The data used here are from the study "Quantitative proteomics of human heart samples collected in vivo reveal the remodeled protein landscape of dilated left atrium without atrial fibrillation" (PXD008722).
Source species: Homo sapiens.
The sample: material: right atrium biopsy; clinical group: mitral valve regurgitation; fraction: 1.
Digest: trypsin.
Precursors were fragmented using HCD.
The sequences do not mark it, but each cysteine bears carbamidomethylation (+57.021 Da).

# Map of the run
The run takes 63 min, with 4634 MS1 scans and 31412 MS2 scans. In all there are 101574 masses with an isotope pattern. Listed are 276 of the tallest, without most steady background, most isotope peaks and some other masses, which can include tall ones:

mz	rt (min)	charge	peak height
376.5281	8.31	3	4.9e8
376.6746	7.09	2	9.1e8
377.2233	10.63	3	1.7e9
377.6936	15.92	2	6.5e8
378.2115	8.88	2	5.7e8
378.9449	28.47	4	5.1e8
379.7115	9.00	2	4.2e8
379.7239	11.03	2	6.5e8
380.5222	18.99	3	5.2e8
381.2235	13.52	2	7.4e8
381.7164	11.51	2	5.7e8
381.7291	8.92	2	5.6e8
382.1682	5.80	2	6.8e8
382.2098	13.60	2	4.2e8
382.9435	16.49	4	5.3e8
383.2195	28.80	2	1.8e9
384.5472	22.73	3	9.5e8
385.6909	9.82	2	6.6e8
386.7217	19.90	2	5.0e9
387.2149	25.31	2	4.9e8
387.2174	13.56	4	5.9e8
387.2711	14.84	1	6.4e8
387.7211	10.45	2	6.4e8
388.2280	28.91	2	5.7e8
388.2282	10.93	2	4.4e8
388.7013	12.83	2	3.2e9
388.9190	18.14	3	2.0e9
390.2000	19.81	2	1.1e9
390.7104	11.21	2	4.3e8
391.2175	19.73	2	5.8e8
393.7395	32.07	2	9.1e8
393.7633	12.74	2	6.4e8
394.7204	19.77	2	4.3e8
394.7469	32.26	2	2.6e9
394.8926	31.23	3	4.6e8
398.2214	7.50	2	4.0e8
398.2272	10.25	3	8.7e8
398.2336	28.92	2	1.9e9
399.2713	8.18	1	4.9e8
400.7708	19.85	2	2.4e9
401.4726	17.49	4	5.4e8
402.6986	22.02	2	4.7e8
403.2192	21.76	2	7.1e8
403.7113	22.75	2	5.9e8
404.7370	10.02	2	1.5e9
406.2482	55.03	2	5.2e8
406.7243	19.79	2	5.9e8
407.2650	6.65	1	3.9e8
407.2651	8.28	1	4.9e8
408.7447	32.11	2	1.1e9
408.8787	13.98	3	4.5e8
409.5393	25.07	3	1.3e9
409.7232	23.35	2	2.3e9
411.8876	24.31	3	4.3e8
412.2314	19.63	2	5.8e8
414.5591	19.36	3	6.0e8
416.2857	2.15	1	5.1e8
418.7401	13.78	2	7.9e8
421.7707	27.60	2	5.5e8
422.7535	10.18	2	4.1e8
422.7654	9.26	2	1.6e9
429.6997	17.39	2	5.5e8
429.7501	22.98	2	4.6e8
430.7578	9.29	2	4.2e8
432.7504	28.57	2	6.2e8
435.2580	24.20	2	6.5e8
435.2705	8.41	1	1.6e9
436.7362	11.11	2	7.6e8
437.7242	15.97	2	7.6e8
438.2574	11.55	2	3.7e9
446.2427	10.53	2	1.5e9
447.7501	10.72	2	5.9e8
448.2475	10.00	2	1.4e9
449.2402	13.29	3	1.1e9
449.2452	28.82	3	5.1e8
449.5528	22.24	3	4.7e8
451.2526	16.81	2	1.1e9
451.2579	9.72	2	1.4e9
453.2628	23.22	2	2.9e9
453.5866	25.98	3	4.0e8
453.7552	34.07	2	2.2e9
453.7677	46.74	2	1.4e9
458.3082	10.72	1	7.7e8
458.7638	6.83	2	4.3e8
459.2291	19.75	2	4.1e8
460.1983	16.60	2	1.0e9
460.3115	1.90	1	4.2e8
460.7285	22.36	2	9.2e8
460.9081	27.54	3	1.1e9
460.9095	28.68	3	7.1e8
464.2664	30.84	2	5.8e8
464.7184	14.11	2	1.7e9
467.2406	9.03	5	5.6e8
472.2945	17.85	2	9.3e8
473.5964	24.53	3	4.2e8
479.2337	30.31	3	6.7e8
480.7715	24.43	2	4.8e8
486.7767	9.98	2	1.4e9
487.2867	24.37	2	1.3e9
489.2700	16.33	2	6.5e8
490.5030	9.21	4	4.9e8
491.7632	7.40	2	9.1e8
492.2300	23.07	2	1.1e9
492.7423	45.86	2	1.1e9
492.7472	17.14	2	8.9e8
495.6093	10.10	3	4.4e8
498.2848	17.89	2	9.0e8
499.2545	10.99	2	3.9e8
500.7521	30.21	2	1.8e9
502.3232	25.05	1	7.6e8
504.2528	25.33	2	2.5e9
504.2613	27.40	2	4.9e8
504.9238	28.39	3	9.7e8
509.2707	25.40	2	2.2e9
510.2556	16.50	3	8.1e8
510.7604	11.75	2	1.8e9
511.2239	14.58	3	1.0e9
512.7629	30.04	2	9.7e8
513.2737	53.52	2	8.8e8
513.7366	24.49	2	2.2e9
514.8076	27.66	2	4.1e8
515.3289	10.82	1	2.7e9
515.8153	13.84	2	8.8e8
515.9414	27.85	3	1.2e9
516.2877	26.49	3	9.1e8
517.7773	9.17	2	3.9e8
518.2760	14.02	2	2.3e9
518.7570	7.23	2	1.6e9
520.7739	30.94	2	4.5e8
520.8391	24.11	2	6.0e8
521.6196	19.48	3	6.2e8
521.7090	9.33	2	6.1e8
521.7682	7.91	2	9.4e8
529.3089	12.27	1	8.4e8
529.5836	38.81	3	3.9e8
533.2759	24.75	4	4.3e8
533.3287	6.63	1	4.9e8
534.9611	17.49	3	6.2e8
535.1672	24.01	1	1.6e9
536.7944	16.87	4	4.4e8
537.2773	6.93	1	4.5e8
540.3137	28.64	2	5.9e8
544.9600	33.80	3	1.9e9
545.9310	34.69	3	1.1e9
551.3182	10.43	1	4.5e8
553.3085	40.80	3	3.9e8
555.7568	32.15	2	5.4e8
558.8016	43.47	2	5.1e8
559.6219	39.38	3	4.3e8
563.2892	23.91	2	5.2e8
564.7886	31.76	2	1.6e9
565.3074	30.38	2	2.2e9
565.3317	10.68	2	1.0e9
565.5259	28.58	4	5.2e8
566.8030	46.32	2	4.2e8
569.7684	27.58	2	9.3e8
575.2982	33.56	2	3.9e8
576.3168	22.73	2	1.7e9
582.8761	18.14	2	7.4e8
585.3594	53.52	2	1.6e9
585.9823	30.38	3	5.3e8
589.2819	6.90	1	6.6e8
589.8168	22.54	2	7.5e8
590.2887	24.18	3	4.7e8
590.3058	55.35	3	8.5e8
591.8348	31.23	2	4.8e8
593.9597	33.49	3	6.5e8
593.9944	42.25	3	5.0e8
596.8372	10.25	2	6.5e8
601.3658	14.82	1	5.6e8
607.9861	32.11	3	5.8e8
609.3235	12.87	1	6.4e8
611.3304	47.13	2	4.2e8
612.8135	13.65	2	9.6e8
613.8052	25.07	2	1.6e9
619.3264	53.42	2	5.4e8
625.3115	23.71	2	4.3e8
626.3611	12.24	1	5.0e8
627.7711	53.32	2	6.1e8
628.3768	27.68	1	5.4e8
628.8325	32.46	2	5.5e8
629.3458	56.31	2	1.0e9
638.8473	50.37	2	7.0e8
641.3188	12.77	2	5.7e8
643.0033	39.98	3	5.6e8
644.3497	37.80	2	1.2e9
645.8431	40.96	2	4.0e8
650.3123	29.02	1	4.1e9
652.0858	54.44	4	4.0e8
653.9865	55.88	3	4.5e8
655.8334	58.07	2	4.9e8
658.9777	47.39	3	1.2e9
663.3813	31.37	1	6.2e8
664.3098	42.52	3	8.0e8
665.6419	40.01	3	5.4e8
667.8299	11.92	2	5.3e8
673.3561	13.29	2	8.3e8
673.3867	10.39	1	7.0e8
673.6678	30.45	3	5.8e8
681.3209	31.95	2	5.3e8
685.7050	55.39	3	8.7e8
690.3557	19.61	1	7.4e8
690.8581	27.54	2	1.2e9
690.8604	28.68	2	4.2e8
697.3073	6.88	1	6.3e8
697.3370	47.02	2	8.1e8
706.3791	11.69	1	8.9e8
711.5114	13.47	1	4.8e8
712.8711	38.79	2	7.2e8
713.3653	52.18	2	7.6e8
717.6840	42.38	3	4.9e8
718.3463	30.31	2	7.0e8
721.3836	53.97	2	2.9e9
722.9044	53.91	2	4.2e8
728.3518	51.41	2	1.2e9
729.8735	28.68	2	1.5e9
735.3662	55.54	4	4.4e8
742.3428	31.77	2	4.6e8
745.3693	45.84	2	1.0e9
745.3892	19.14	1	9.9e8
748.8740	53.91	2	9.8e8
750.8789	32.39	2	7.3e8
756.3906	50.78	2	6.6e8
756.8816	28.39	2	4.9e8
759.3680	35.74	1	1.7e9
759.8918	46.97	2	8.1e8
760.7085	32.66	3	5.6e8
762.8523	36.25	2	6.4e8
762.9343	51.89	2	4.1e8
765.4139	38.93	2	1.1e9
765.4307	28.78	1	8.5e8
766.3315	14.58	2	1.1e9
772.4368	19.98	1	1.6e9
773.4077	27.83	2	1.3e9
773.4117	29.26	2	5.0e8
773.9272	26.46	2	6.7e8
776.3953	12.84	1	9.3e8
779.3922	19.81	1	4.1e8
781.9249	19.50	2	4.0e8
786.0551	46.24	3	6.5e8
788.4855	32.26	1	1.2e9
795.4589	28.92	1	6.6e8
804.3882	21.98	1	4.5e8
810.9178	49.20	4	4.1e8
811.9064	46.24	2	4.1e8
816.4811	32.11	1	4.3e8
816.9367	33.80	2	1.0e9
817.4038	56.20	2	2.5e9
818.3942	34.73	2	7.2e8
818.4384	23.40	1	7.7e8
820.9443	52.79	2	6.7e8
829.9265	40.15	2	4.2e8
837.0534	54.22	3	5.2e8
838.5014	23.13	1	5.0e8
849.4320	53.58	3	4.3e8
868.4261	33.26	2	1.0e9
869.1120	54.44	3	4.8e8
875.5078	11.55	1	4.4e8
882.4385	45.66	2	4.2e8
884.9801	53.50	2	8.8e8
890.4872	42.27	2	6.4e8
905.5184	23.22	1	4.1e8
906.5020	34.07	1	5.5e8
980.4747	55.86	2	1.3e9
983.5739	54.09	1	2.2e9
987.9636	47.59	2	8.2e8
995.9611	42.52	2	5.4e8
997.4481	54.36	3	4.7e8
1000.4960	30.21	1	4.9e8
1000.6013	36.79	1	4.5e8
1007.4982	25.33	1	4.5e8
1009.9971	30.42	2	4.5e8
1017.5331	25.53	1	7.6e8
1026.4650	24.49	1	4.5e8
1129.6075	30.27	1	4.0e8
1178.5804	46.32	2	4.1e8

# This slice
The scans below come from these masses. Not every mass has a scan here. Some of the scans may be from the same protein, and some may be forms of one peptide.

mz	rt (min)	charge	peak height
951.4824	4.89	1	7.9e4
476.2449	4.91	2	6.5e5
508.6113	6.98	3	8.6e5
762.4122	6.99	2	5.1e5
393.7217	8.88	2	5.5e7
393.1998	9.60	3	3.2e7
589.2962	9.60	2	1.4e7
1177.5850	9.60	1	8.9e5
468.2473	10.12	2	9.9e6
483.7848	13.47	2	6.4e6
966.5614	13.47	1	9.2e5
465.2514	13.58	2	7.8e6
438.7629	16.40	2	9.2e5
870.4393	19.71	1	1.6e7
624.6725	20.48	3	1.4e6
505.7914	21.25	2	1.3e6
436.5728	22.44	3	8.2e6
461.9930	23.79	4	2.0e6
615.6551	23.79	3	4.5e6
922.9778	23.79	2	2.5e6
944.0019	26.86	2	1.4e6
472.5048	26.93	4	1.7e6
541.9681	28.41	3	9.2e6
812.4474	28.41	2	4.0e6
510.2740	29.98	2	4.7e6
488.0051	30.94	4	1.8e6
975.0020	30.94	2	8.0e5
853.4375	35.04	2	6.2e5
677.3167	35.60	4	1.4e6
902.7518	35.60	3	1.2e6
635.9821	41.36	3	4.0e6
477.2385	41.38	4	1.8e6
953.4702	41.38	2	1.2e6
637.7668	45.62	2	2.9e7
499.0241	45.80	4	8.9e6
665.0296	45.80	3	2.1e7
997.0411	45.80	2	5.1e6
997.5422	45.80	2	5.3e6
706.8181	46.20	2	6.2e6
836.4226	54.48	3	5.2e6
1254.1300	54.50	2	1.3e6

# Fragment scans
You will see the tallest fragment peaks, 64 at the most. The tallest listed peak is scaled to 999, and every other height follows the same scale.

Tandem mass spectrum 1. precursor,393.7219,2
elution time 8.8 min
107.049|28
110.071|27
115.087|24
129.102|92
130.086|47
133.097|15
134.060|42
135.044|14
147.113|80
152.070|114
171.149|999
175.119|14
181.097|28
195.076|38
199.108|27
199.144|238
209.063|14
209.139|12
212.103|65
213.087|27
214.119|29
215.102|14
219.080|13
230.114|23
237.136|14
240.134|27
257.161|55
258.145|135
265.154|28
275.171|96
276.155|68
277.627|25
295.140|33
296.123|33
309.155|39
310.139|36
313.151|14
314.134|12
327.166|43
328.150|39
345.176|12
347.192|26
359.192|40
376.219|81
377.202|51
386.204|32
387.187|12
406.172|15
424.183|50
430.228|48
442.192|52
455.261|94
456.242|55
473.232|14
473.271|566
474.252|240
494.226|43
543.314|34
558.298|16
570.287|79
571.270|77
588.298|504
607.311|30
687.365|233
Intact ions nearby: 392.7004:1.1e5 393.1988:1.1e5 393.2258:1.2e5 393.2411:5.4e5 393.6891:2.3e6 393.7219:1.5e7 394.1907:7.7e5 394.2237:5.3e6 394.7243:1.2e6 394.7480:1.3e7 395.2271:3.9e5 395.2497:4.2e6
Marked peaks: y1-18 129.102 | y1-17 130.086 | y1 147.113 | a2 171.149 | internal-TP-18 181.097 | internal-TP 199.108 | b2 199.144 | internal-PD 213.087 | y2-18 257.161 | y2-17 258.145 | y2 275.171 | internal-TPD-18 296.123 | internal-TPD 314.134 | internal-TPDQ 442.192 | y5-18 570.287 | y5-17 571.270 | y5 588.298 | y6 687.365
Top candidate: VVTPDQK
ID confidence: toss-up
From: Microcephalin (MCPH1, Q8NEM0), if the peptide is right

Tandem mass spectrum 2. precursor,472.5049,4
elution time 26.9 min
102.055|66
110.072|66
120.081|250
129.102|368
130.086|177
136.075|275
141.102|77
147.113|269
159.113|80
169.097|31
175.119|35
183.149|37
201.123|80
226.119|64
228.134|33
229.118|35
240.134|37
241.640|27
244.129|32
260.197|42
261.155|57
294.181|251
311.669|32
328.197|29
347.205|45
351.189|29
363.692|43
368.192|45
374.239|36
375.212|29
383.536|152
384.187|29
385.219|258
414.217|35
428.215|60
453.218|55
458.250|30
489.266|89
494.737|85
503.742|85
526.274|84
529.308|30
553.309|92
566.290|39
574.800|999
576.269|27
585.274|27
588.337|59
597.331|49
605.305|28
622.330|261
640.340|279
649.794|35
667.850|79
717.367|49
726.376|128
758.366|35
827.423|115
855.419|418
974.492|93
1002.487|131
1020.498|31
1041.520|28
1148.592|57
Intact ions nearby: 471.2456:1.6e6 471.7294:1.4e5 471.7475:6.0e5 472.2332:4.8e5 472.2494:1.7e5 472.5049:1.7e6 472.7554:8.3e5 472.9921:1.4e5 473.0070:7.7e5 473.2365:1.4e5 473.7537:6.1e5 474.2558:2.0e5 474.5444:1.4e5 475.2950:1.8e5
Marked peaks: imm(E) 102.055 | b2-18^2 120.081 | y1-18 129.102 | y1-17 130.086 | internal-PA-28 141.102 | y1 147.113 | internal-PA 169.097 | internal-AGP 226.119 | b2-17 240.134 | b5^2 241.640 | y2 294.181 | b7-18^2 311.669 | b3 328.197 | y8^3 351.189 | b4-17 368.192 | y9^3 383.536 | b4 385.219 | y8^2 526.274 | b6 553.309 | y9-17^2 566.290 | y9^2 574.800 | internal-PLRTE 597.331 | b7-18 622.330 | b7 640.340 | y11^2 667.850 | internal-PLRTEE 726.376 | y9 1148.592
Top candidate: KQAGPASVPLRTEEEFK
ID confidence: near certain
From: Protein disulfide-isomerase A3 (PDIA3, P30101)

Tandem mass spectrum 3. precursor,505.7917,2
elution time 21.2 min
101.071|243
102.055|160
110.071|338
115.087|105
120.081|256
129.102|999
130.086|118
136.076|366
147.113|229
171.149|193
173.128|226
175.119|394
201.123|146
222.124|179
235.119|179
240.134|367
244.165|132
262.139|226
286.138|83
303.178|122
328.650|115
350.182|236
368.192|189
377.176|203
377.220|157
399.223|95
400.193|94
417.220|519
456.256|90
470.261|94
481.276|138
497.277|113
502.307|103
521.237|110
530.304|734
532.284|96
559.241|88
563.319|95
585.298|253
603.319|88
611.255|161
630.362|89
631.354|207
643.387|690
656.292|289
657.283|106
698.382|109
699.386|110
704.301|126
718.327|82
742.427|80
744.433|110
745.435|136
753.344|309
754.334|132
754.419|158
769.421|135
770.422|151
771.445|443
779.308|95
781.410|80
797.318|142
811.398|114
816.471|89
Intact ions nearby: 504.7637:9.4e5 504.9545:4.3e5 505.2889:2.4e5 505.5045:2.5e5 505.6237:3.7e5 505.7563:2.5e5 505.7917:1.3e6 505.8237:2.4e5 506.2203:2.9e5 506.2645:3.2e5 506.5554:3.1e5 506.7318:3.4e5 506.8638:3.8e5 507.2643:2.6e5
Marked peaks: imm(Q) 101.071 | y1 175.119 | b2-18 222.124 | b2 240.134 | y2 303.178 | b3-18 350.182 | b3 368.192 | y3-17 400.193 | y3 417.220 | b4 481.276 | p-17^2 497.277 | y4 530.304 | y5 643.387 | y6-17 754.419 | y6 771.445
Top candidate: (pyro)-QKQLLNQR
ID confidence: near certain
From: Tripartite motif-containing protein 54 (TRIM54, Q9BYV2)

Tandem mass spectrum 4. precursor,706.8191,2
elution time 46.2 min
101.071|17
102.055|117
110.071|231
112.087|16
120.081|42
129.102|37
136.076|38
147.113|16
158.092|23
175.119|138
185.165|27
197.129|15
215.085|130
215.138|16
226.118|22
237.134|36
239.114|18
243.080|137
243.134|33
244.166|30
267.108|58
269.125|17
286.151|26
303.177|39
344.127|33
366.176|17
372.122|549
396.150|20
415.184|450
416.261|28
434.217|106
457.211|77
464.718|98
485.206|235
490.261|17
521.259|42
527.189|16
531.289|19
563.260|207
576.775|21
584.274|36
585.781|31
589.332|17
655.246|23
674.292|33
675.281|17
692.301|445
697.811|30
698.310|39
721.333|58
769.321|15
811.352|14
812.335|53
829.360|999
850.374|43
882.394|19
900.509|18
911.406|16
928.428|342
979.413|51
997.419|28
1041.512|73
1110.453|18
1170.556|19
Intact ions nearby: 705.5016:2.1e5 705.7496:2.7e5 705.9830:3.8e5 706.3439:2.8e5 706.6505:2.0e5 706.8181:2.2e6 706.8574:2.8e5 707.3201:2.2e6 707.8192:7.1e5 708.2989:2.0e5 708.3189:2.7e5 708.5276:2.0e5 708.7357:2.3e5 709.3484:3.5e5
Marked peaks: none made
Top candidate: not identified

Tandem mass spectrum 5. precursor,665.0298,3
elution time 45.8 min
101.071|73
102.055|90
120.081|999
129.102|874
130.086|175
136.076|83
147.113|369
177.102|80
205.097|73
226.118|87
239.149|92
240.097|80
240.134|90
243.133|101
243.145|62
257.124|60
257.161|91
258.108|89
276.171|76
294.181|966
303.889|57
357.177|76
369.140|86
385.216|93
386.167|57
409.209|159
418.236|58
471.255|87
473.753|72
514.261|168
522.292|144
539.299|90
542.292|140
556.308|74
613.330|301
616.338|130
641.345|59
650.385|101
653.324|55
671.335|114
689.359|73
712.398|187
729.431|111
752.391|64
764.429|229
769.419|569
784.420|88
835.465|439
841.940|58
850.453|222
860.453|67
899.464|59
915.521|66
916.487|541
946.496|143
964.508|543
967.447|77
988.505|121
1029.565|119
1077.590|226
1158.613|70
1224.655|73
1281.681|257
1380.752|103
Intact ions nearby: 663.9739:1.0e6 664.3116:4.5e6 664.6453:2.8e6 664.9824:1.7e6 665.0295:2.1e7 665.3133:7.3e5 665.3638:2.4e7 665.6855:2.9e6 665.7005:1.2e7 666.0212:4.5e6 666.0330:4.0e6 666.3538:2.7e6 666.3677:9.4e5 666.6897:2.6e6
Marked peaks: imm(Q) 101.071 | imm(E) 102.055 | b2-18^2 120.081 | y1-18 129.102 | y1-17 130.086 | y1 147.113 | internal-GF-28 177.102 | internal-GF 205.097 | b2-18 239.149 | internal-QE-18 240.097 | b2-17 240.134 | internal-LE 243.133 | internal-NK 243.145 | internal-QQ 257.124 | b2 257.161 | internal-QE 258.108 | y2-18 276.171 | y2 294.181 | internal-QEV 357.177 | b3 385.216 | internal-QQE 386.167 | y3 409.209 | y7^2 418.236 | internal-NKID 471.255 | y8-18^2 473.753 | b4 514.261 | y4 522.292 | y9^2 539.299 | b5 613.330 | y11^2 641.345 | y5 650.385 | b6 712.398 | b7-17 752.391 | y6 764.429 | b7 769.419 | b14-17^2 784.420 | y7 835.465 | b15-17^2 841.940 | b15^2 850.453 | y15-17^2 860.453 | b8-17 899.464 | b8 916.487 | y8-18 946.496 | y8 964.508 | b9 1029.565 | y9 1077.590 | b10 1158.613 | y10 1224.655 | y11 1281.681 | y12 1380.752
Top candidate: KQQEVVGFLEANKIDFK
ID confidence: near certain
From: SH3 domain-binding glutamic acid-rich protein (SH3BGR, P55822)

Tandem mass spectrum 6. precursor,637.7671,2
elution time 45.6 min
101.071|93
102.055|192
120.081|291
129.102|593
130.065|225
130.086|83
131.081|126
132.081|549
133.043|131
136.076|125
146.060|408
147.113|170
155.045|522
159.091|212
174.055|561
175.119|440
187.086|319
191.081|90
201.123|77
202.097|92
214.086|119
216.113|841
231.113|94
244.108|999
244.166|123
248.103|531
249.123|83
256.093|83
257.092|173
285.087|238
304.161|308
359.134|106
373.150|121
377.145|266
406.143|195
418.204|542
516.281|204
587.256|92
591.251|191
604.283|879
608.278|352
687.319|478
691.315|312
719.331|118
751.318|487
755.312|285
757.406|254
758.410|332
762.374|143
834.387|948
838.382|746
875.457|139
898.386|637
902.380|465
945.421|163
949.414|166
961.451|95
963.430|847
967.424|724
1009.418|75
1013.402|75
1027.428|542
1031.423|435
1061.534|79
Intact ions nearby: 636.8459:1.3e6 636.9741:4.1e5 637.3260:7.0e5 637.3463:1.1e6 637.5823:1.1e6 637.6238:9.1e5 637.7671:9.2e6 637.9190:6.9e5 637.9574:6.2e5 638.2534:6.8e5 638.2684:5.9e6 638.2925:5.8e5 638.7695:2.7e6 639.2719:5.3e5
Marked peaks: none made
Top candidate: no peptide assigned

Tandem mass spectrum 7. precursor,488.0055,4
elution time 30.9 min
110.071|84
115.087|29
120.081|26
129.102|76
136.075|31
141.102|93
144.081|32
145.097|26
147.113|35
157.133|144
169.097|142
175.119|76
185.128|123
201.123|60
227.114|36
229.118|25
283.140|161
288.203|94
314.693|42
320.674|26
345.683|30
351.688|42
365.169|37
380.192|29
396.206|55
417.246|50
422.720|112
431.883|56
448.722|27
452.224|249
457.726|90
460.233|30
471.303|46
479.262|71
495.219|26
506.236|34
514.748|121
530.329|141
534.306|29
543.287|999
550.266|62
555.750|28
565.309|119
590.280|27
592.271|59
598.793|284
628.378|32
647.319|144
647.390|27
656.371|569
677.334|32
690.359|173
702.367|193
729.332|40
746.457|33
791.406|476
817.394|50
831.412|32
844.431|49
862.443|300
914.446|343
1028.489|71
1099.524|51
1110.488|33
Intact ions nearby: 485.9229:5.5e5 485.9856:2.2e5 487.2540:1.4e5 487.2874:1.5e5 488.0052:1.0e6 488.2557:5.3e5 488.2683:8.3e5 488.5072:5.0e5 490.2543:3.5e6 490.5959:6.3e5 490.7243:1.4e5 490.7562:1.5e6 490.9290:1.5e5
Marked peaks: imm(H) 110.071 | imm(Y) 136.075 | internal-PA-28 141.102 | internal-IA-28 157.133 | internal-PA 169.097 | y1 175.119 | internal-IA 185.128 | internal-DL-28 201.123 | b2-17 227.114 | internal-DL 229.118 | internal-PAN 283.140 | y6^2 351.688 | internal-PPAN 380.192 | y12^3 431.883 | y8-18^2 448.722 | y4 452.224 | y8^2 457.726 | internal-PANPD 495.219 | y9-17^2 506.236 | y9^2 514.748 | b5 543.287 | y10^2 550.266 | y5 565.309 | y11-17^2 590.280 | internal-PPANPD 592.271 | y11^2 598.793 | a6 628.378 | y12^2 647.319 | b6 656.371 | y6 702.367 | y7 817.394 | y16-18^2 844.431 | y8 914.446 | y9 1028.489 | y10 1099.524
Top candidate: SRIADLPPANPDHIGGYR
ID confidence: near certain
From: Electrogenic aspartate/glutamate antiporter SLC25A12, mitochondrial (SLC25A12, O75746)

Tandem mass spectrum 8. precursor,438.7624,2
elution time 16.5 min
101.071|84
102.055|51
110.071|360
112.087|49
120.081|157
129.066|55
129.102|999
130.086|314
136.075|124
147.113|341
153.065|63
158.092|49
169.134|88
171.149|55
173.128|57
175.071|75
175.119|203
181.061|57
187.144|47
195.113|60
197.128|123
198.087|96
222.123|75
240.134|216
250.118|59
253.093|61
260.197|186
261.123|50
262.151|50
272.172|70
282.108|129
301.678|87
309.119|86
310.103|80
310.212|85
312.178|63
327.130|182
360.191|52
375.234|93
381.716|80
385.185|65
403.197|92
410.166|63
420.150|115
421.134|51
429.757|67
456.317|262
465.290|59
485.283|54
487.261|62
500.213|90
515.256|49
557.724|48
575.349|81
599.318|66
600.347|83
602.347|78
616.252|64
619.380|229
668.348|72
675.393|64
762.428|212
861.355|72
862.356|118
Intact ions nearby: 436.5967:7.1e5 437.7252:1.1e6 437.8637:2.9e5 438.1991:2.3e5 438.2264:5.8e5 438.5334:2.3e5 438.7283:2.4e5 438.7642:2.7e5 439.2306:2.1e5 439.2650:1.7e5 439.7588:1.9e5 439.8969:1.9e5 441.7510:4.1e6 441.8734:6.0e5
Marked peaks: a1 102.055 | y1-18 129.102 | y1-17 130.086 | imm(Y) 136.075 | y1 147.113 | b2-18 240.134 | y2 260.197 | y5-17^2 301.678 | internal-PVL 310.212 | internal-YPV 360.191 | b3-18 403.197 | p-18^2 429.757 | y4 456.317 | b5-18 599.318 | y5-17 602.347 | y5 619.380
Top candidate: EKYPVLK
ID confidence: near certain
From: Zinc finger ZZ-type and EF-hand domain-containing protein 1 (ZZEF1, O43149)

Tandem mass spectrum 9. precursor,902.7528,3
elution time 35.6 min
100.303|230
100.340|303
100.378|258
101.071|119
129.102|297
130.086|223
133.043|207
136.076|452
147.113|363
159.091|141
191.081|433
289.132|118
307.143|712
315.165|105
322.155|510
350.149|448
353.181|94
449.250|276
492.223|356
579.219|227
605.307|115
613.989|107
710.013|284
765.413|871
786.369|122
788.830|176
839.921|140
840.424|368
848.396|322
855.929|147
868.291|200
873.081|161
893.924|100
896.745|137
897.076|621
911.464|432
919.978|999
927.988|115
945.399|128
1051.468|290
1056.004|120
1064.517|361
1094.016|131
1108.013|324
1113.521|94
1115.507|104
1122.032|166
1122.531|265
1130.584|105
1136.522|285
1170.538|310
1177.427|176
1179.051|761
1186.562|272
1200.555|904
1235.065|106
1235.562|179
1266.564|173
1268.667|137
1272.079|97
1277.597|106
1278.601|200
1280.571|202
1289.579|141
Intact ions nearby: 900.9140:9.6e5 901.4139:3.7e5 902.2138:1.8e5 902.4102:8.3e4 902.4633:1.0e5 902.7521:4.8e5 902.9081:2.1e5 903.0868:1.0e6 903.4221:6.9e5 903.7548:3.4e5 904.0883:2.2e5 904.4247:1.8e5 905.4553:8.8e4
Marked peaks: imm(Q) 101.071 | y1-18 129.102 | y1-17 130.086 | imm(C(cam)) 133.043 | imm(Y) 136.076 | y1 147.113 | imm(W) 159.091 | y2-18 289.132 | y2 307.143 | a2 322.155 | b2 350.149 | y4 492.223 | b4 579.219 | y5 605.307 | y13^2 765.413 | y20^3 786.369 | b12^2 788.830 | y21^3 848.396 | b6 868.291 | p-18^3 896.745 | p-17^3 897.076 | y16-17^2 911.464 | y16^2 919.978 | b15^2 945.399 | b17^2 1051.468 | y18-17^2 1056.004 | y18^2 1064.517 | b18^2 1108.013 | y19-17^2 1113.521 | y19^2 1122.032 | y19^2 isotope 1122.531 | y10 1130.584 | b19^2 1136.522 | y20-17^2 1170.538 | b9 1177.427 | y20^2 1179.051 | b20^2 1200.555 | y11-18 1268.667 | y21^2 1272.079 | b21^2 1280.571
Top candidate: YWNDCEPPDSRRPSEIVIGQCK
ID confidence: near certain
From: Histidine-rich glycoprotein (HRG, P04196)

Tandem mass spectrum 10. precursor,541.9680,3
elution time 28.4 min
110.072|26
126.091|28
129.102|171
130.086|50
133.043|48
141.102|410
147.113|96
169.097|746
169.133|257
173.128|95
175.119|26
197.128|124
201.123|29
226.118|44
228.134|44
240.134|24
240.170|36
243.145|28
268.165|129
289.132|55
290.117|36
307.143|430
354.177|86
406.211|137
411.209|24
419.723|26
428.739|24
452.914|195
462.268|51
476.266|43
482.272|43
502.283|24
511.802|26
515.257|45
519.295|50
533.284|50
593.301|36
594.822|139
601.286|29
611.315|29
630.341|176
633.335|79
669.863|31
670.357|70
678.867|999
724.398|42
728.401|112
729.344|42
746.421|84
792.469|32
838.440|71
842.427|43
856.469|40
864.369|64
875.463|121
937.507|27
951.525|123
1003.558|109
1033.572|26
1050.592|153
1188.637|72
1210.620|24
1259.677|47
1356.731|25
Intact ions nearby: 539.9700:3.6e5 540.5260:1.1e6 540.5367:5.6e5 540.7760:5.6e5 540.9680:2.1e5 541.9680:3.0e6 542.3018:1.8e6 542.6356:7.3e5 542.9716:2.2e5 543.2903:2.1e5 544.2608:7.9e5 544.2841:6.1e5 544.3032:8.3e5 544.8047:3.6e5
Marked peaks: y1-18 129.102 | y1-17 130.086 | imm(C(cam)) 133.043 | a2 141.102 | y1 147.113 | b2 169.097 | internal-PV-28 169.133 | internal-PV 197.128 | internal-PAG 226.118 | internal-LN 228.134 | a3 240.170 | b3 268.165 | y2-18 289.132 | y2-17 290.117 | y2 307.143 | internal-PAGQ 354.177 | y3 406.211 | y12^3 452.914 | internal-PAGQK 482.272 | y8^2 502.283 | y4 519.295 | y10^2 594.822 | internal-PAGQKE 611.315 | y11^2 630.341 | y5 633.335 | y12-18^2 669.863 | y12-17^2 670.357 | y12^2 678.867 | y13^2 728.401 | y6 746.421 | y7 875.463 | y8 1003.558 | y10 1188.637 | y11 1259.677 | y12 1356.731
Top candidate: APVPAGQKELNIVCK
ID confidence: near certain
From: Sulfite oxidase, mitochondrial (SUOX, P51687)

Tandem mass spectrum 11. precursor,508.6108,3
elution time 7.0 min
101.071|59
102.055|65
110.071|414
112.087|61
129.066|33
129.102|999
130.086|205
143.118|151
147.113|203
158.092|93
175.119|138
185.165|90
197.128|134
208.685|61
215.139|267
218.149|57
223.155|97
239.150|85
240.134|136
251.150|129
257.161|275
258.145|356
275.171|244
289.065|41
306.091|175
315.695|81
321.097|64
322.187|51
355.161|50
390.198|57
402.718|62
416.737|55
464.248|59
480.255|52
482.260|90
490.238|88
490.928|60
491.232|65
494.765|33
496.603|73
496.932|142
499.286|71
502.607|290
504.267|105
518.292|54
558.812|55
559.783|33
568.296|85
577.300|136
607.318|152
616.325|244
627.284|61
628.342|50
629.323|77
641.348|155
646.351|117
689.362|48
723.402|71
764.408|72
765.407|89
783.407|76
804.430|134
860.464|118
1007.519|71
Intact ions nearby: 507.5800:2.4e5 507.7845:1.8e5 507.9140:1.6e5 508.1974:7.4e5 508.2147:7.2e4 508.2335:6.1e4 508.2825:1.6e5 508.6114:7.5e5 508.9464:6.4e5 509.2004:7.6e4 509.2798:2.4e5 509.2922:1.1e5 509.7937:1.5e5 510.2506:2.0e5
Marked peaks: imm(Q) 101.071 | a1 102.055 | imm(H) 110.071 | y1-18 129.102 | y1-17 130.086 | y1 147.113 | a2 215.139 | internal-LH-28 223.155 | internal-LH 251.150 | y2-18 257.161 | y2-17 258.145 | y2 275.171 | y3 390.198 | b4-18 482.260 | b8-18^2 494.765 | internal-LKEQ 499.286 | p-18^3 502.607 | y8-17^2 504.267 | y4 518.292 | b9-18^2 558.812 | y9-18^2 568.296 | y9^2 577.300 | b10-18^2 616.325 | y5-17 629.323 | y10^2 641.348 | y5 646.351 | b11^2 689.362 | b6-18 723.402 | y6 783.407 | b7-18 860.464 | y8-17 1007.519
Top candidate: ELKEQLHQKDQK
ID confidence: near certain
From: A-kinase anchor protein 13 (AKAP13, Q12802)

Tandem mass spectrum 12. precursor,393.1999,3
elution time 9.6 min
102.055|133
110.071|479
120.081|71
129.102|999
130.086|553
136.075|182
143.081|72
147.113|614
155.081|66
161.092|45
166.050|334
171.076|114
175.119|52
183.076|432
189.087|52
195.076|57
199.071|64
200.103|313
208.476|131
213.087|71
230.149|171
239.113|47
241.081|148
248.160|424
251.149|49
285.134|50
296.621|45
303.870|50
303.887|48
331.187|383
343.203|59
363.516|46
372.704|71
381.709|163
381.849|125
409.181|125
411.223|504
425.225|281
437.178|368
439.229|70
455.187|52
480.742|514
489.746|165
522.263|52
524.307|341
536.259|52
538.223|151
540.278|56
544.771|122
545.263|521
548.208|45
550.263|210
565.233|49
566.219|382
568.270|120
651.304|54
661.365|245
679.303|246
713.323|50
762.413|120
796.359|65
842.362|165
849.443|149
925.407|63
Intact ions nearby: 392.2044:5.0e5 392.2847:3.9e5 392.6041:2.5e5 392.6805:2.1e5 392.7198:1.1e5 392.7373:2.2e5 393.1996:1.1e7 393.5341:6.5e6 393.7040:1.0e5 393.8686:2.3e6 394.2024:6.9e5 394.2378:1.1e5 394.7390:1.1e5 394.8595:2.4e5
Marked peaks: imm(E) 102.055 | imm(H) 110.071 | y1-18 129.102 | y1-17 130.086 | imm(Y) 136.075 | y1 147.113 | internal-ST-28 161.092 | internal-ST-18 171.076 | b2-17 183.076 | internal-ST 189.087 | b2 200.103 | y2-18 230.149 | internal-TH 239.113 | y2 248.160 | internal-HI 251.149 | y5^2 331.187 | y6-18^2 372.704 | y6^2 381.709 | y3 411.223 | y7^2 425.225 | internal-STHI 439.229 | internal-ESTH 455.187 | y8-18^2 480.742 | y8^2 489.746 | y4 524.307 | y9-18^2 544.771 | y9-17^2 545.263 | y5 661.365 | y6 762.413 | y7 849.443
Top candidate: AQESTHIYTK
ID confidence: near certain
From: Sulfite oxidase, mitochondrial (SUOX, P51687)

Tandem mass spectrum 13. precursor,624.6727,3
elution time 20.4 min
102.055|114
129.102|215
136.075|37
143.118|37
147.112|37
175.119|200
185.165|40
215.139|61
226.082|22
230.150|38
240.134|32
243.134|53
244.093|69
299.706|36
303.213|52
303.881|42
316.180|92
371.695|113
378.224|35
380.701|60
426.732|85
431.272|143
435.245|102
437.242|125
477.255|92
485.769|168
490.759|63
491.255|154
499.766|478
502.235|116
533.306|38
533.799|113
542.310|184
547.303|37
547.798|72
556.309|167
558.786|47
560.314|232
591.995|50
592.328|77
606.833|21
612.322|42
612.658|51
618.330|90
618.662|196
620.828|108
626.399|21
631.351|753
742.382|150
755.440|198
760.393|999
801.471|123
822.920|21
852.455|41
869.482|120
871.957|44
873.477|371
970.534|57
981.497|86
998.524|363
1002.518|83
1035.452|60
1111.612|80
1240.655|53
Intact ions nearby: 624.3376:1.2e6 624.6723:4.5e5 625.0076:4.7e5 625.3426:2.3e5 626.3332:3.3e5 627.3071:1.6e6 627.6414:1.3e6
Marked peaks: none made
Top candidate: no confident match

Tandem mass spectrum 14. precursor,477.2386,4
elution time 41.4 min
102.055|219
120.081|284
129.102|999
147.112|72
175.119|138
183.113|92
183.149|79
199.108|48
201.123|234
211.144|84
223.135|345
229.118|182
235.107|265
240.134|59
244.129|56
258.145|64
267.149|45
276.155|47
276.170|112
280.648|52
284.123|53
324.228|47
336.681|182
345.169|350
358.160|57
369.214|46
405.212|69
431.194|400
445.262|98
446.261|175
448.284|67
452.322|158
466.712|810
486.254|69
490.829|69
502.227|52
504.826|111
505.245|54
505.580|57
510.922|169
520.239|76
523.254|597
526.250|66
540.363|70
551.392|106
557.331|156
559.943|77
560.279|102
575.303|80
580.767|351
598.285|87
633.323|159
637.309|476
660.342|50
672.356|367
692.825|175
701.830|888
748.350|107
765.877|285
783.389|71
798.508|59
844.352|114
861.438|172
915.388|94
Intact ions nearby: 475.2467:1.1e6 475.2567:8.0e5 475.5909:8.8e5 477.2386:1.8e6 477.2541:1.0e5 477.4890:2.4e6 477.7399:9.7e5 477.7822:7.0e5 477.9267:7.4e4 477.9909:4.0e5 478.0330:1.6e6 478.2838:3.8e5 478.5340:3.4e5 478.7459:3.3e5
Marked peaks: imm(E) 102.055 | imm(F) 120.081 | y1 175.119 | a2 201.123 | y3^2 223.135 | b2 229.118 | internal-KE-18 240.134 | b4-17^2 244.129 | internal-KE 258.145 | internal-FK 276.170 | y4^2 280.648 | y5^2 345.169 | internal-ELD 358.160 | internal-FKE 405.212 | y7^2 431.194 | y3 445.262 | y8^2 466.712 | internal-KELD 486.254 | y13^3 510.922 | internal-DFKE 520.239 | y9^2 523.254 | y14^3 559.943 | y14^3 isotope 560.279 | y10^2 580.767 | y15^3 598.285 | b5 633.323 | y11^2 637.309 | y12-18^2 692.825 | y12^2 701.830 | y13^2 765.877 | y7-17 844.352 | b7 861.438 | y8-17 915.388
Top candidate: IDFKELDIAGDEDNRR
ID confidence: near certain
From: SH3 domain-binding glutamic acid-rich protein (SH3BGR, P55822)
Probably mixed in: KDTVIKPLLVEPEGLEK, 4+, precursor 477.78. Ions: y1 147.112 | y2 276.155 | y4 446.261 | b5 557.331 | y5 575.303 | y6 672.356

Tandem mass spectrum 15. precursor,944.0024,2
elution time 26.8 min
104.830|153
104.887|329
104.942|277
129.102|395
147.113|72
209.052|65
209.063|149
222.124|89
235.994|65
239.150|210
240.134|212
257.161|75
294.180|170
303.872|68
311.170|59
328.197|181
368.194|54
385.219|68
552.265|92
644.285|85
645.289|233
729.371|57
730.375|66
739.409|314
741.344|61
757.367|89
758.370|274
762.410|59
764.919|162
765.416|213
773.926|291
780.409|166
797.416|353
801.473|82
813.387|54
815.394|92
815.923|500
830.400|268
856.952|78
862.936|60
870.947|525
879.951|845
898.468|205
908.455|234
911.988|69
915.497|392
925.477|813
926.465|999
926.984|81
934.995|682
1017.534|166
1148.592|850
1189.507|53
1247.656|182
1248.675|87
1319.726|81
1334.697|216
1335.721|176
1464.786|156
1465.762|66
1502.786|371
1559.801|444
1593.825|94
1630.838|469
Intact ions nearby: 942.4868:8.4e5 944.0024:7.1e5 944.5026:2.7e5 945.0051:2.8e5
Same neutral mass as scan 2, in a different charge state and at about the same time. Shared peaks include that scan's b3, b4, y1, y2 and y9.
Marked peaks: y1-18 129.102 | y1 147.113 | b2-18 239.150 | b2-17 240.134 | b2 257.161 | y2 294.180 | b3-17 311.170 | b3 328.197 | b4-17 368.194 | b4 385.219 | y4 552.265 | b8 739.409 | y14^2 780.409 | b15^2 797.416 | y15^2 815.923 | b16^2 870.947 | y16^2 879.951 | p-18^2 934.995 | y9 1148.592 | y10 1247.656 | y11 1334.697 | b14 1464.786 | y13 1502.786 | y14 1559.801 | b15 1593.825 | y15 1630.838
Top candidate: KQAGPASVPLRTEEEFK
ID confidence: near certain
From: Protein disulfide-isomerase A3 (PDIA3, P30101)

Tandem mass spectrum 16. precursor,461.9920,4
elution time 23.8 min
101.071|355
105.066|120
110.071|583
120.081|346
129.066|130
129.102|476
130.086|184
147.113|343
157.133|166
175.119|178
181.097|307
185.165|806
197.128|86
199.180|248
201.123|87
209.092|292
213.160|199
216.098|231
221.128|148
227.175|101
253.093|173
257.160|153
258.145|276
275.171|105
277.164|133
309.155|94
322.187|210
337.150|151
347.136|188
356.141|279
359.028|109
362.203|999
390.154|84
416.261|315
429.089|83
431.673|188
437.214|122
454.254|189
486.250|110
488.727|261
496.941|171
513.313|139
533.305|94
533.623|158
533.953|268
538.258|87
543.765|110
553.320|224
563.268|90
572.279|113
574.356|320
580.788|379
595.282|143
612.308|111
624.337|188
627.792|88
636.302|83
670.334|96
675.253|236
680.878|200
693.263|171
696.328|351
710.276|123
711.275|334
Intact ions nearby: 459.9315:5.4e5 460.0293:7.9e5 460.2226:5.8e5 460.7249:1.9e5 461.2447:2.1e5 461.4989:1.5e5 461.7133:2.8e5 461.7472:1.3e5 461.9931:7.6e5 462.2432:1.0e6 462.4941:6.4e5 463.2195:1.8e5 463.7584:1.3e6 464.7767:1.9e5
Marked peaks: imm(Q) 101.071 | imm(H) 110.071 | imm(F) 120.081 | y1-18 129.102 | y1-17 130.086 | y1 147.113 | a2 157.133 | y2-18 257.160 | y2-17 258.145 | y2 275.171 | b3 322.187 | y3 362.203 | b4 437.214 | b9^2 486.250 | b5 538.258 | b10^2 543.765 | b11-18^2 563.268 | b11^2 572.279 | y5 574.356 | b6 595.282 | b12-17^2 627.792 | b12^2 636.302
Top candidate: ALHDTGKFTDGQLVSQK
ID confidence: near certain
From: Egl nine homolog 1 (EGLN1, Q9GZT9)

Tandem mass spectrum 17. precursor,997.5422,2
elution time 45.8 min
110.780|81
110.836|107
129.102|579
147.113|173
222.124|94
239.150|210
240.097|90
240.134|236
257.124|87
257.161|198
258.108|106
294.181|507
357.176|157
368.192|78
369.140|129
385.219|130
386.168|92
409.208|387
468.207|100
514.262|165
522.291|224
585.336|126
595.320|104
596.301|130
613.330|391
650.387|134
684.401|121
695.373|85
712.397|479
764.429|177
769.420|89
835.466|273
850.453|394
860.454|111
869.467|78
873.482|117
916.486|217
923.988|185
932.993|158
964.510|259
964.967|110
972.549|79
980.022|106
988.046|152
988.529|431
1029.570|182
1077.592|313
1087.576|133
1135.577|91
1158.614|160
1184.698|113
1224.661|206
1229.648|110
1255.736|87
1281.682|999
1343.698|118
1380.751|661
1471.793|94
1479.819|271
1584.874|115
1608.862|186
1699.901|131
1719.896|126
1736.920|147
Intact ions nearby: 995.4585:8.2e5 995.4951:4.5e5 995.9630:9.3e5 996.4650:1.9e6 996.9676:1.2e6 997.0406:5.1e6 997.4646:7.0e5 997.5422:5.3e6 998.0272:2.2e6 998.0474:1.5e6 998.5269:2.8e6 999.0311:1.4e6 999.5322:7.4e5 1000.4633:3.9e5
Marked peaks: y1-18 129.102 | y1 147.113 | b2-18 239.150 | internal-QE-18 240.097 | b2-17 240.134 | internal-QQ 257.124 | b2 257.161 | internal-QE 258.108 | y2 294.181 | internal-QEV 357.176 | b3-17 368.192 | b3 385.219 | internal-QQE 386.168 | y3 409.208 | b4 514.262 | y4 522.291 | a5 585.336 | b5-18 595.320 | b5-17 596.301 | b5 613.330 | y5 650.387 | a6 684.401 | b6-17 695.373 | b6 712.397 | y6 764.429 | b7 769.420 | y7 835.466 | b15^2 850.453 | y15-17^2 860.454 | b8 916.486 | b16^2 923.988 | y16^2 932.993 | y8 964.510 | p-17^2 988.529 | b9 1029.570 | y9 1077.592 | b10 1158.614 | y10 1224.661 | b11 1229.648 | y11 1281.682 | b12 1343.698 | y12 1380.751 | b13 1471.793 | y13 1479.819 | b14 1584.874 | y14 1608.862 | b15 1699.901 | y15-17 1719.896 | y15 1736.920
Top candidate: KQQEVVGFLEANKIDFK as its M+1 isotope
ID confidence: near certain
From: SH3 domain-binding glutamic acid-rich protein (SH3BGR, P55822)

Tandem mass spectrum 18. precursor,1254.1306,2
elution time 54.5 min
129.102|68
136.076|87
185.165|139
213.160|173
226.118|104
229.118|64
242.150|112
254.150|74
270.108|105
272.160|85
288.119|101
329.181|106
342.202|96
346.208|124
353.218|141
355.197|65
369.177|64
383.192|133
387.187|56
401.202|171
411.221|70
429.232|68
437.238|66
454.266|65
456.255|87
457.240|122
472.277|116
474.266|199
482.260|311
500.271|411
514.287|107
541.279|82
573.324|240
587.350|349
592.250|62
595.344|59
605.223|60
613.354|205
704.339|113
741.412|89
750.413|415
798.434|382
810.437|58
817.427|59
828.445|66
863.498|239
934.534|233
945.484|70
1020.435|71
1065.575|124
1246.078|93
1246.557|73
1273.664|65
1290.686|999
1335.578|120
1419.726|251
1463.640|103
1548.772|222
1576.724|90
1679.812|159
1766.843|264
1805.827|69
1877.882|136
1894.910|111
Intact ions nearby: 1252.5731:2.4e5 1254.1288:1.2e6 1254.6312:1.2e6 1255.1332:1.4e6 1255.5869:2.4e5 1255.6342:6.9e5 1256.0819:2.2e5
Marked peaks: y1-18 129.102 | imm(Y) 136.076 | a2 185.165 | b2 213.160 | internal-PQ 226.118 | internal-VE 229.118 | internal-IQ 242.150 | internal-SAI-18 254.150 | internal-ESA-18 270.108 | internal-SAI 272.160 | internal-ESA 288.119 | y3-17 329.181 | b3 342.202 | y3 346.208 | internal-VESA 387.187 | internal-ESAI 401.202 | b4-18 411.221 | b4 429.232 | y4-18 456.255 | y4-17 457.240 | a5 472.277 | y4 474.266 | b5-18 482.260 | b5 500.271 | internal-PQMAL 541.279 | y5 587.350 | b6-18 595.344 | b6 613.354 | internal-PQMALY 704.339 | b7 741.412 | y6 750.413 | b8-18 810.437 | b8 828.445 | y7 863.498 | y8 934.534 | y9 1065.575 | y11-17 1273.664 | y11 1290.686 | y12 1419.726 | y13 1548.772 | y14 1679.812 | y15 1766.843 | y16-17 1877.882 | y16 1894.910
Top candidate: LVESAIQSMEEPQMALYLQQAK
ID confidence: near certain
From: Tripartite motif-containing protein 54 (TRIM54, Q9BYV2)
Probably mixed in: KMESDLTQLQSEVEEAVQECR, 2+, precursor 1255.08. Ions: y4 592.250 | y8 1020.435 | y11 1335.578 | y12 1463.640 | y13 1576.724 | y15 1805.827

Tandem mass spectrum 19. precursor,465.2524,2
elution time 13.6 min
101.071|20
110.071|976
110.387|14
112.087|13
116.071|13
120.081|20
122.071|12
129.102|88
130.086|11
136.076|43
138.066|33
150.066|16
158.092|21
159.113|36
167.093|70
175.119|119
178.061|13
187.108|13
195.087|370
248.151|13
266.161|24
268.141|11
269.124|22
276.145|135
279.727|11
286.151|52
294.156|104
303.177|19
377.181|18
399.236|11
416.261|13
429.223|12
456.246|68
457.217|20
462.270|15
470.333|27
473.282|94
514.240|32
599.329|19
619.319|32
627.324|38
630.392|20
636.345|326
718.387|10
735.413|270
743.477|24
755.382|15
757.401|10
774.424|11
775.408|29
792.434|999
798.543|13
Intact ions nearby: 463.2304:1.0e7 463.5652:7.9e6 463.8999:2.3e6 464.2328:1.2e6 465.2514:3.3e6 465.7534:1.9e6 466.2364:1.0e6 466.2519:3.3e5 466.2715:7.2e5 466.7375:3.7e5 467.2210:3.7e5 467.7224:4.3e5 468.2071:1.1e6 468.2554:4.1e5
Marked peaks: imm(Q) 101.071 | imm(H) 110.071 | imm(R-17) 112.087 | imm(Y) 136.076 | y1-17 158.092 | a2 167.093 | y1 175.119 | b2 195.087 | a3 266.161 | b3-18 276.145 | y2-17 286.151 | b3 294.156 | y2 303.177 | internal-GVYG 377.181 | y3-17 399.236 | y3 416.261 | a4 429.223 | p-18^2 456.246 | b4 457.217 | y4 473.282 | b5 514.240 | a6 599.329 | y5-17 619.319 | b6 627.324 | y5 636.345 | y6-17 718.387 | y6 735.413 | b7 755.382 | y7-17 775.408 | y7 792.434
Top candidate: HGVYGLQR
ID confidence: near certain
From: Tripartite motif-containing protein 54 (TRIM54, Q9BYV2) (or a close relative)

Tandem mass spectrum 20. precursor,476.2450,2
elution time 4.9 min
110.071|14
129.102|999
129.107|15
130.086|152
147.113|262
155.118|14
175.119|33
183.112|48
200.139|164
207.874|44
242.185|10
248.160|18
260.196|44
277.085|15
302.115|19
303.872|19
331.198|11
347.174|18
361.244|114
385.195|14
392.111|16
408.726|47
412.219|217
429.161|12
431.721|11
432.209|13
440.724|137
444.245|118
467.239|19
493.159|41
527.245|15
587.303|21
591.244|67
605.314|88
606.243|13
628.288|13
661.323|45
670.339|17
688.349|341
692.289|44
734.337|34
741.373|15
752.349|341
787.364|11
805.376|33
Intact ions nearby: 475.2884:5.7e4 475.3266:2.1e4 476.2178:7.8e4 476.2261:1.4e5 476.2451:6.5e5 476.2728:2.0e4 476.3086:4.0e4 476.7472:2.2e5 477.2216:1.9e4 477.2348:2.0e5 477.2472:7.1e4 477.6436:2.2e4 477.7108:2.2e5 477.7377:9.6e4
Marked peaks: y1-18 129.102 | y1-17 130.086 | y1 147.113 | b2-17 183.112 | b2 200.139 | y2-18 242.185 | y2 260.196 | internal-M(ox)E 277.085 | b3 347.174 | y3 361.244 | internal-M(ox)ED 392.111 | y7-64^2 408.726 | b4-64 412.219 | y7-18^2 431.721 | y7-17^2 432.209 | y7^2 440.724 | p-64^2 444.245 | p-18^2 467.239 | internal-M(ox)EDT 493.159 | b5-64 527.245 | y5-18 587.303 | b5 591.244 | y5 605.314 | y6-64 688.349 | b6 692.289 | y6-18 734.337 | b7-64 741.373 | y6 752.349 | b7-18 787.364 | b7 805.376
Top candidate: AKM(ox)EDTLK
ID confidence: near certain
From: Glycine--tRNA ligase (GARS1, P41250)

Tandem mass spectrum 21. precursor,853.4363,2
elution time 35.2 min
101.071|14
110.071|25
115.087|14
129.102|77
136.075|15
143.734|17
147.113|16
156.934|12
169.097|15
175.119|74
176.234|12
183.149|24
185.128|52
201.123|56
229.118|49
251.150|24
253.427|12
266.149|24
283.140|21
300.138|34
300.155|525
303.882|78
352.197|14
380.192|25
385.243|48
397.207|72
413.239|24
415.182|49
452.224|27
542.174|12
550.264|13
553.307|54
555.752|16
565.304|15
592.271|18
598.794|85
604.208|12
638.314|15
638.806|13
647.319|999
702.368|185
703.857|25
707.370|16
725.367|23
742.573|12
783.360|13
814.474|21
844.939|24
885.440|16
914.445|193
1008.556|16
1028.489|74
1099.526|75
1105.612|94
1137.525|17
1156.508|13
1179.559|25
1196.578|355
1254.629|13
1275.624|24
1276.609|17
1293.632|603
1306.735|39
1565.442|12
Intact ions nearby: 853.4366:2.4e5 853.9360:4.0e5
Compared with scan 7, the neutral mass is about 243.13 Da lighter. Shared peaks include scan 7's y5, y6, y8, y9, y10, y10^2, y11^2 and y12^2. Moved by the same mass: scan 7's b5 to 300.155 (b3 here), b6 to 413.239 (b4 here).
Marked peaks: imm(H) 110.071 | imm(Y) 136.075 | internal-PA 169.097 | y1 175.119 | b2 185.128 | internal-DL-28 201.123 | internal-DL 229.118 | internal-HI 251.150 | internal-PPA 266.149 | internal-PAN 283.140 | b3 300.155 | internal-PPAN 380.192 | a4 385.243 | internal-ADLP 397.207 | b4 413.239 | y4 452.224 | y10^2 550.264 | y5 565.304 | internal-PPANPD 592.271 | y11^2 598.794 | y12-18^2 638.314 | y12-17^2 638.806 | y12^2 647.319 | y6 702.368 | y13^2 703.857 | y8 914.445 | y9 1028.489 | y10 1099.526 | y11-17 1179.559 | y11 1196.578 | y12-18 1275.624 | y12-17 1276.609 | y12 1293.632
Top candidate: IADLPPANPDHIGGYR
ID confidence: near certain
From: Electrogenic aspartate/glutamate antiporter SLC25A12, mitochondrial (SLC25A12, O75746)

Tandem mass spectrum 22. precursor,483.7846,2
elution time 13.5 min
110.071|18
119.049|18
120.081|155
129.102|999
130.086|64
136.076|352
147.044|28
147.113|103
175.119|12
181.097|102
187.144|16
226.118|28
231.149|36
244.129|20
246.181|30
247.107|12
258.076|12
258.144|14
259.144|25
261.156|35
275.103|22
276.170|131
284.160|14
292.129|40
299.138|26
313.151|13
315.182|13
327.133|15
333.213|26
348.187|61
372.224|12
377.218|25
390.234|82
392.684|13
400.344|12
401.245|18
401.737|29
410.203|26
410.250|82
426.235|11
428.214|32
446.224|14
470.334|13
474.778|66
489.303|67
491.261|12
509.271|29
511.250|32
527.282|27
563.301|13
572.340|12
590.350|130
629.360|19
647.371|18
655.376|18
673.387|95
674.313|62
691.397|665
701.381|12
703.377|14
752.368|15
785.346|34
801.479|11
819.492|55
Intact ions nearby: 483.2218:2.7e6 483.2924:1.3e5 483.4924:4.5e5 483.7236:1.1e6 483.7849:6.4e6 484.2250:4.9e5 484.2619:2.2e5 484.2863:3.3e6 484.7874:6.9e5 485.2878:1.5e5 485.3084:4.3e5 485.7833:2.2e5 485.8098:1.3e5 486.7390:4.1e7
Marked peaks: imm(F) 120.081 | y1-18 129.102 | y1-17 130.086 | y1 147.113 | internal-VGS-18 226.118 | internal-VGS 244.129 | y2 246.181 | internal-TVG 258.144 | b2-17 259.144 | b2 276.170 | y3 333.213 | y4-18 372.224 | b3 377.218 | y4 390.234 | y8-18^2 401.245 | y8-17^2 401.737 | y8^2 410.250 | p-18^2 474.778 | y5 489.303 | y6-18 572.340 | y6 590.350 | y7-18 673.387 | y7 691.397 | b7-18 703.377 | y8-18 801.479 | y8 819.492
Top candidate: FKTTVGSVK
ID confidence: near certain
From: AP-1 complex subunit mu-1 (AP1M1, Q9BXS5)

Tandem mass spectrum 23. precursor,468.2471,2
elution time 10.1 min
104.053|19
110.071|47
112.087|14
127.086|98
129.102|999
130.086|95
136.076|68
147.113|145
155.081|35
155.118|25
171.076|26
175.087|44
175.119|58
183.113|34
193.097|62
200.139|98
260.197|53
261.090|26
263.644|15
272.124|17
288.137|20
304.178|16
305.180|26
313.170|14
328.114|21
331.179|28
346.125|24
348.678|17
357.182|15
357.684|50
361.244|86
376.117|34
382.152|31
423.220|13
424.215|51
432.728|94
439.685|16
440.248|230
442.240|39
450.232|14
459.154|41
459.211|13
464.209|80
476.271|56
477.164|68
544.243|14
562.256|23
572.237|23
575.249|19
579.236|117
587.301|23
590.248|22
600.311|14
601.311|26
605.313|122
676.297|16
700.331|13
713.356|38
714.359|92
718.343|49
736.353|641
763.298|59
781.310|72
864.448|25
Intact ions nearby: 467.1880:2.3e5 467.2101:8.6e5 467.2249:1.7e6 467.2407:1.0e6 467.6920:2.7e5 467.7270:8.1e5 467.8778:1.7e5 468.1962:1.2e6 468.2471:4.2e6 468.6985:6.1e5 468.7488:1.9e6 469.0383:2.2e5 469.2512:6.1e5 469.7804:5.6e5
Relative to scan 20, this peptide measures about 16.00 Da lighter. The peaks in common include scan 20's b2, y1, y2, y3 and y5. Shifted by that mass, divided by the ion's charge: that scan's b3 to 331.179, b5 to 575.249, b6 to 676.297, y6 to 736.353, y7^2 to 432.728.
Marked peaks: imm(M) 104.053 | y1-18 129.102 | y1-17 130.086 | y1 147.113 | b2-17 183.113 | b2 200.139 | y2 260.197 | b3-18 313.170 | internal-EDT-18 328.114 | b3 331.179 | internal-EDT 346.125 | y3 361.244 | internal-MED 376.117 | y7-17^2 424.215 | y7^2 432.728 | internal-EDTL 459.211 | y4 476.271 | internal-MEDT 477.164 | b5 575.249 | y5-18 587.301 | y5 605.313 | b6 676.297 | y6-18 718.343 | y6 736.353 | y7 864.448
Top candidate: AKMEDTLK
ID confidence: near certain
From: Glycine--tRNA ligase (GARS1, P41250)

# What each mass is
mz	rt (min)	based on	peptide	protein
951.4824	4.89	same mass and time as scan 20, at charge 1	AKM(ox)EDTLK	GARS1
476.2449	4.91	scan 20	AKM(ox)EDTLK	GARS1
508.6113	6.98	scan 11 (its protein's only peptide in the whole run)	ELKEQLHQKDQK	AKAP13 (rests on one peptide)
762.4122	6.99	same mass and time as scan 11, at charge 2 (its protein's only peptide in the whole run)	ELKEQLHQKDQK	AKAP13 (rests on one peptide)
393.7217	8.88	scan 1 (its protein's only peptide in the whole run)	VVTPDQK (uncertain)	MCPH1, if the peptide is right (rests on one peptide)
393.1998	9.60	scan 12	AQESTHIYTK	SUOX
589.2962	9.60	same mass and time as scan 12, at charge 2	AQESTHIYTK	SUOX
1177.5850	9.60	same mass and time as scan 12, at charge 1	AQESTHIYTK	SUOX
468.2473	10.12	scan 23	AKMEDTLK	GARS1
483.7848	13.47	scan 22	FKTTVGSVK	AP1M1
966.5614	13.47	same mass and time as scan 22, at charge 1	FKTTVGSVK	AP1M1
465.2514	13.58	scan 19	HGVYGLQR	TRIM54 (or a close relative)
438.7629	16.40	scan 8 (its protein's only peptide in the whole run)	EKYPVLK	ZZEF1 (rests on one peptide)
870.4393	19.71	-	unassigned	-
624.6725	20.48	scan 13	unassigned	-
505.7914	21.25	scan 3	(pyro)-QKQLLNQR	TRIM54
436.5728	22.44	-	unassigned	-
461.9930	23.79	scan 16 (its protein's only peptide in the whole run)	ALHDTGKFTDGQLVSQK	EGLN1 (rests on one peptide)
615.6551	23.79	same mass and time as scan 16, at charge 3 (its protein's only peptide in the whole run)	ALHDTGKFTDGQLVSQK	EGLN1 (rests on one peptide)
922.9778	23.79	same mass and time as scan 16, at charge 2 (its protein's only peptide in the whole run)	ALHDTGKFTDGQLVSQK	EGLN1 (rests on one peptide)
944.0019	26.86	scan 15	KQAGPASVPLRTEEEFK	PDIA3
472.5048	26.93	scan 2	KQAGPASVPLRTEEEFK	PDIA3
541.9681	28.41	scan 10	APVPAGQKELNIVCK	SUOX
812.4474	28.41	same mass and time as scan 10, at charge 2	APVPAGQKELNIVCK	SUOX
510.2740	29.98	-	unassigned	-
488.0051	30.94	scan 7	SRIADLPPANPDHIGGYR	SLC25A12
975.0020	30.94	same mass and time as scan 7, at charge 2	SRIADLPPANPDHIGGYR	SLC25A12
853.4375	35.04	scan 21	IADLPPANPDHIGGYR	SLC25A12
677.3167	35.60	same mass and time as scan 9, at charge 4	YWNDCEPPDSRRPSEIVIGQCK	HRG
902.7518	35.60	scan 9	YWNDCEPPDSRRPSEIVIGQCK	HRG
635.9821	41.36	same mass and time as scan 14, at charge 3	IDFKELDIAGDEDNRR	SH3BGR
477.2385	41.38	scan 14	IDFKELDIAGDEDNRR	SH3BGR
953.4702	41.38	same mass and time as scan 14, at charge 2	IDFKELDIAGDEDNRR	SH3BGR
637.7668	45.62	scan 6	unassigned	-
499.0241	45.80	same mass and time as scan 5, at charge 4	KQQEVVGFLEANKIDFK	SH3BGR
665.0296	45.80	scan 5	KQQEVVGFLEANKIDFK	SH3BGR
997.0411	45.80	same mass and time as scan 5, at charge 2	KQQEVVGFLEANKIDFK	SH3BGR
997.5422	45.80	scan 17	KQQEVVGFLEANKIDFK as its M+1 isotope	SH3BGR
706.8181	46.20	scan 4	unassigned	-
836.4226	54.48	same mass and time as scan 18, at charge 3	LVESAIQSMEEPQMALYLQQAK	TRIM54
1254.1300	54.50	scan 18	LVESAIQSMEEPQMALYLQQAK	TRIM54

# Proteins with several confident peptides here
- Scans 3, 18 and 19: 3 peptides of Tripartite motif-containing protein 54 (TRIM54, Q9BYV2). These scans cover residues 90-97, 209-216 and 263-284 of its 358 residues. 1 of the peptides could also come from a close relative.
- Scans 5, 14 and 17: 2 peptides of SH3 domain-binding glutamic acid-rich protein (SH3BGR, P55822). These scans cover residues 82-110 of its 239 residues.
- Scans 7 and 21: 2 peptides of Electrogenic aspartate/glutamate antiporter SLC25A12, mitochondrial (SLC25A12, O75746). These scans cover residues 623-640 of its 678 residues.
- Scans 10 and 12: 2 peptides of Sulfite oxidase, mitochondrial (SUOX, P51687). These scans cover residues 78-87 and 495-509 of its 545 residues.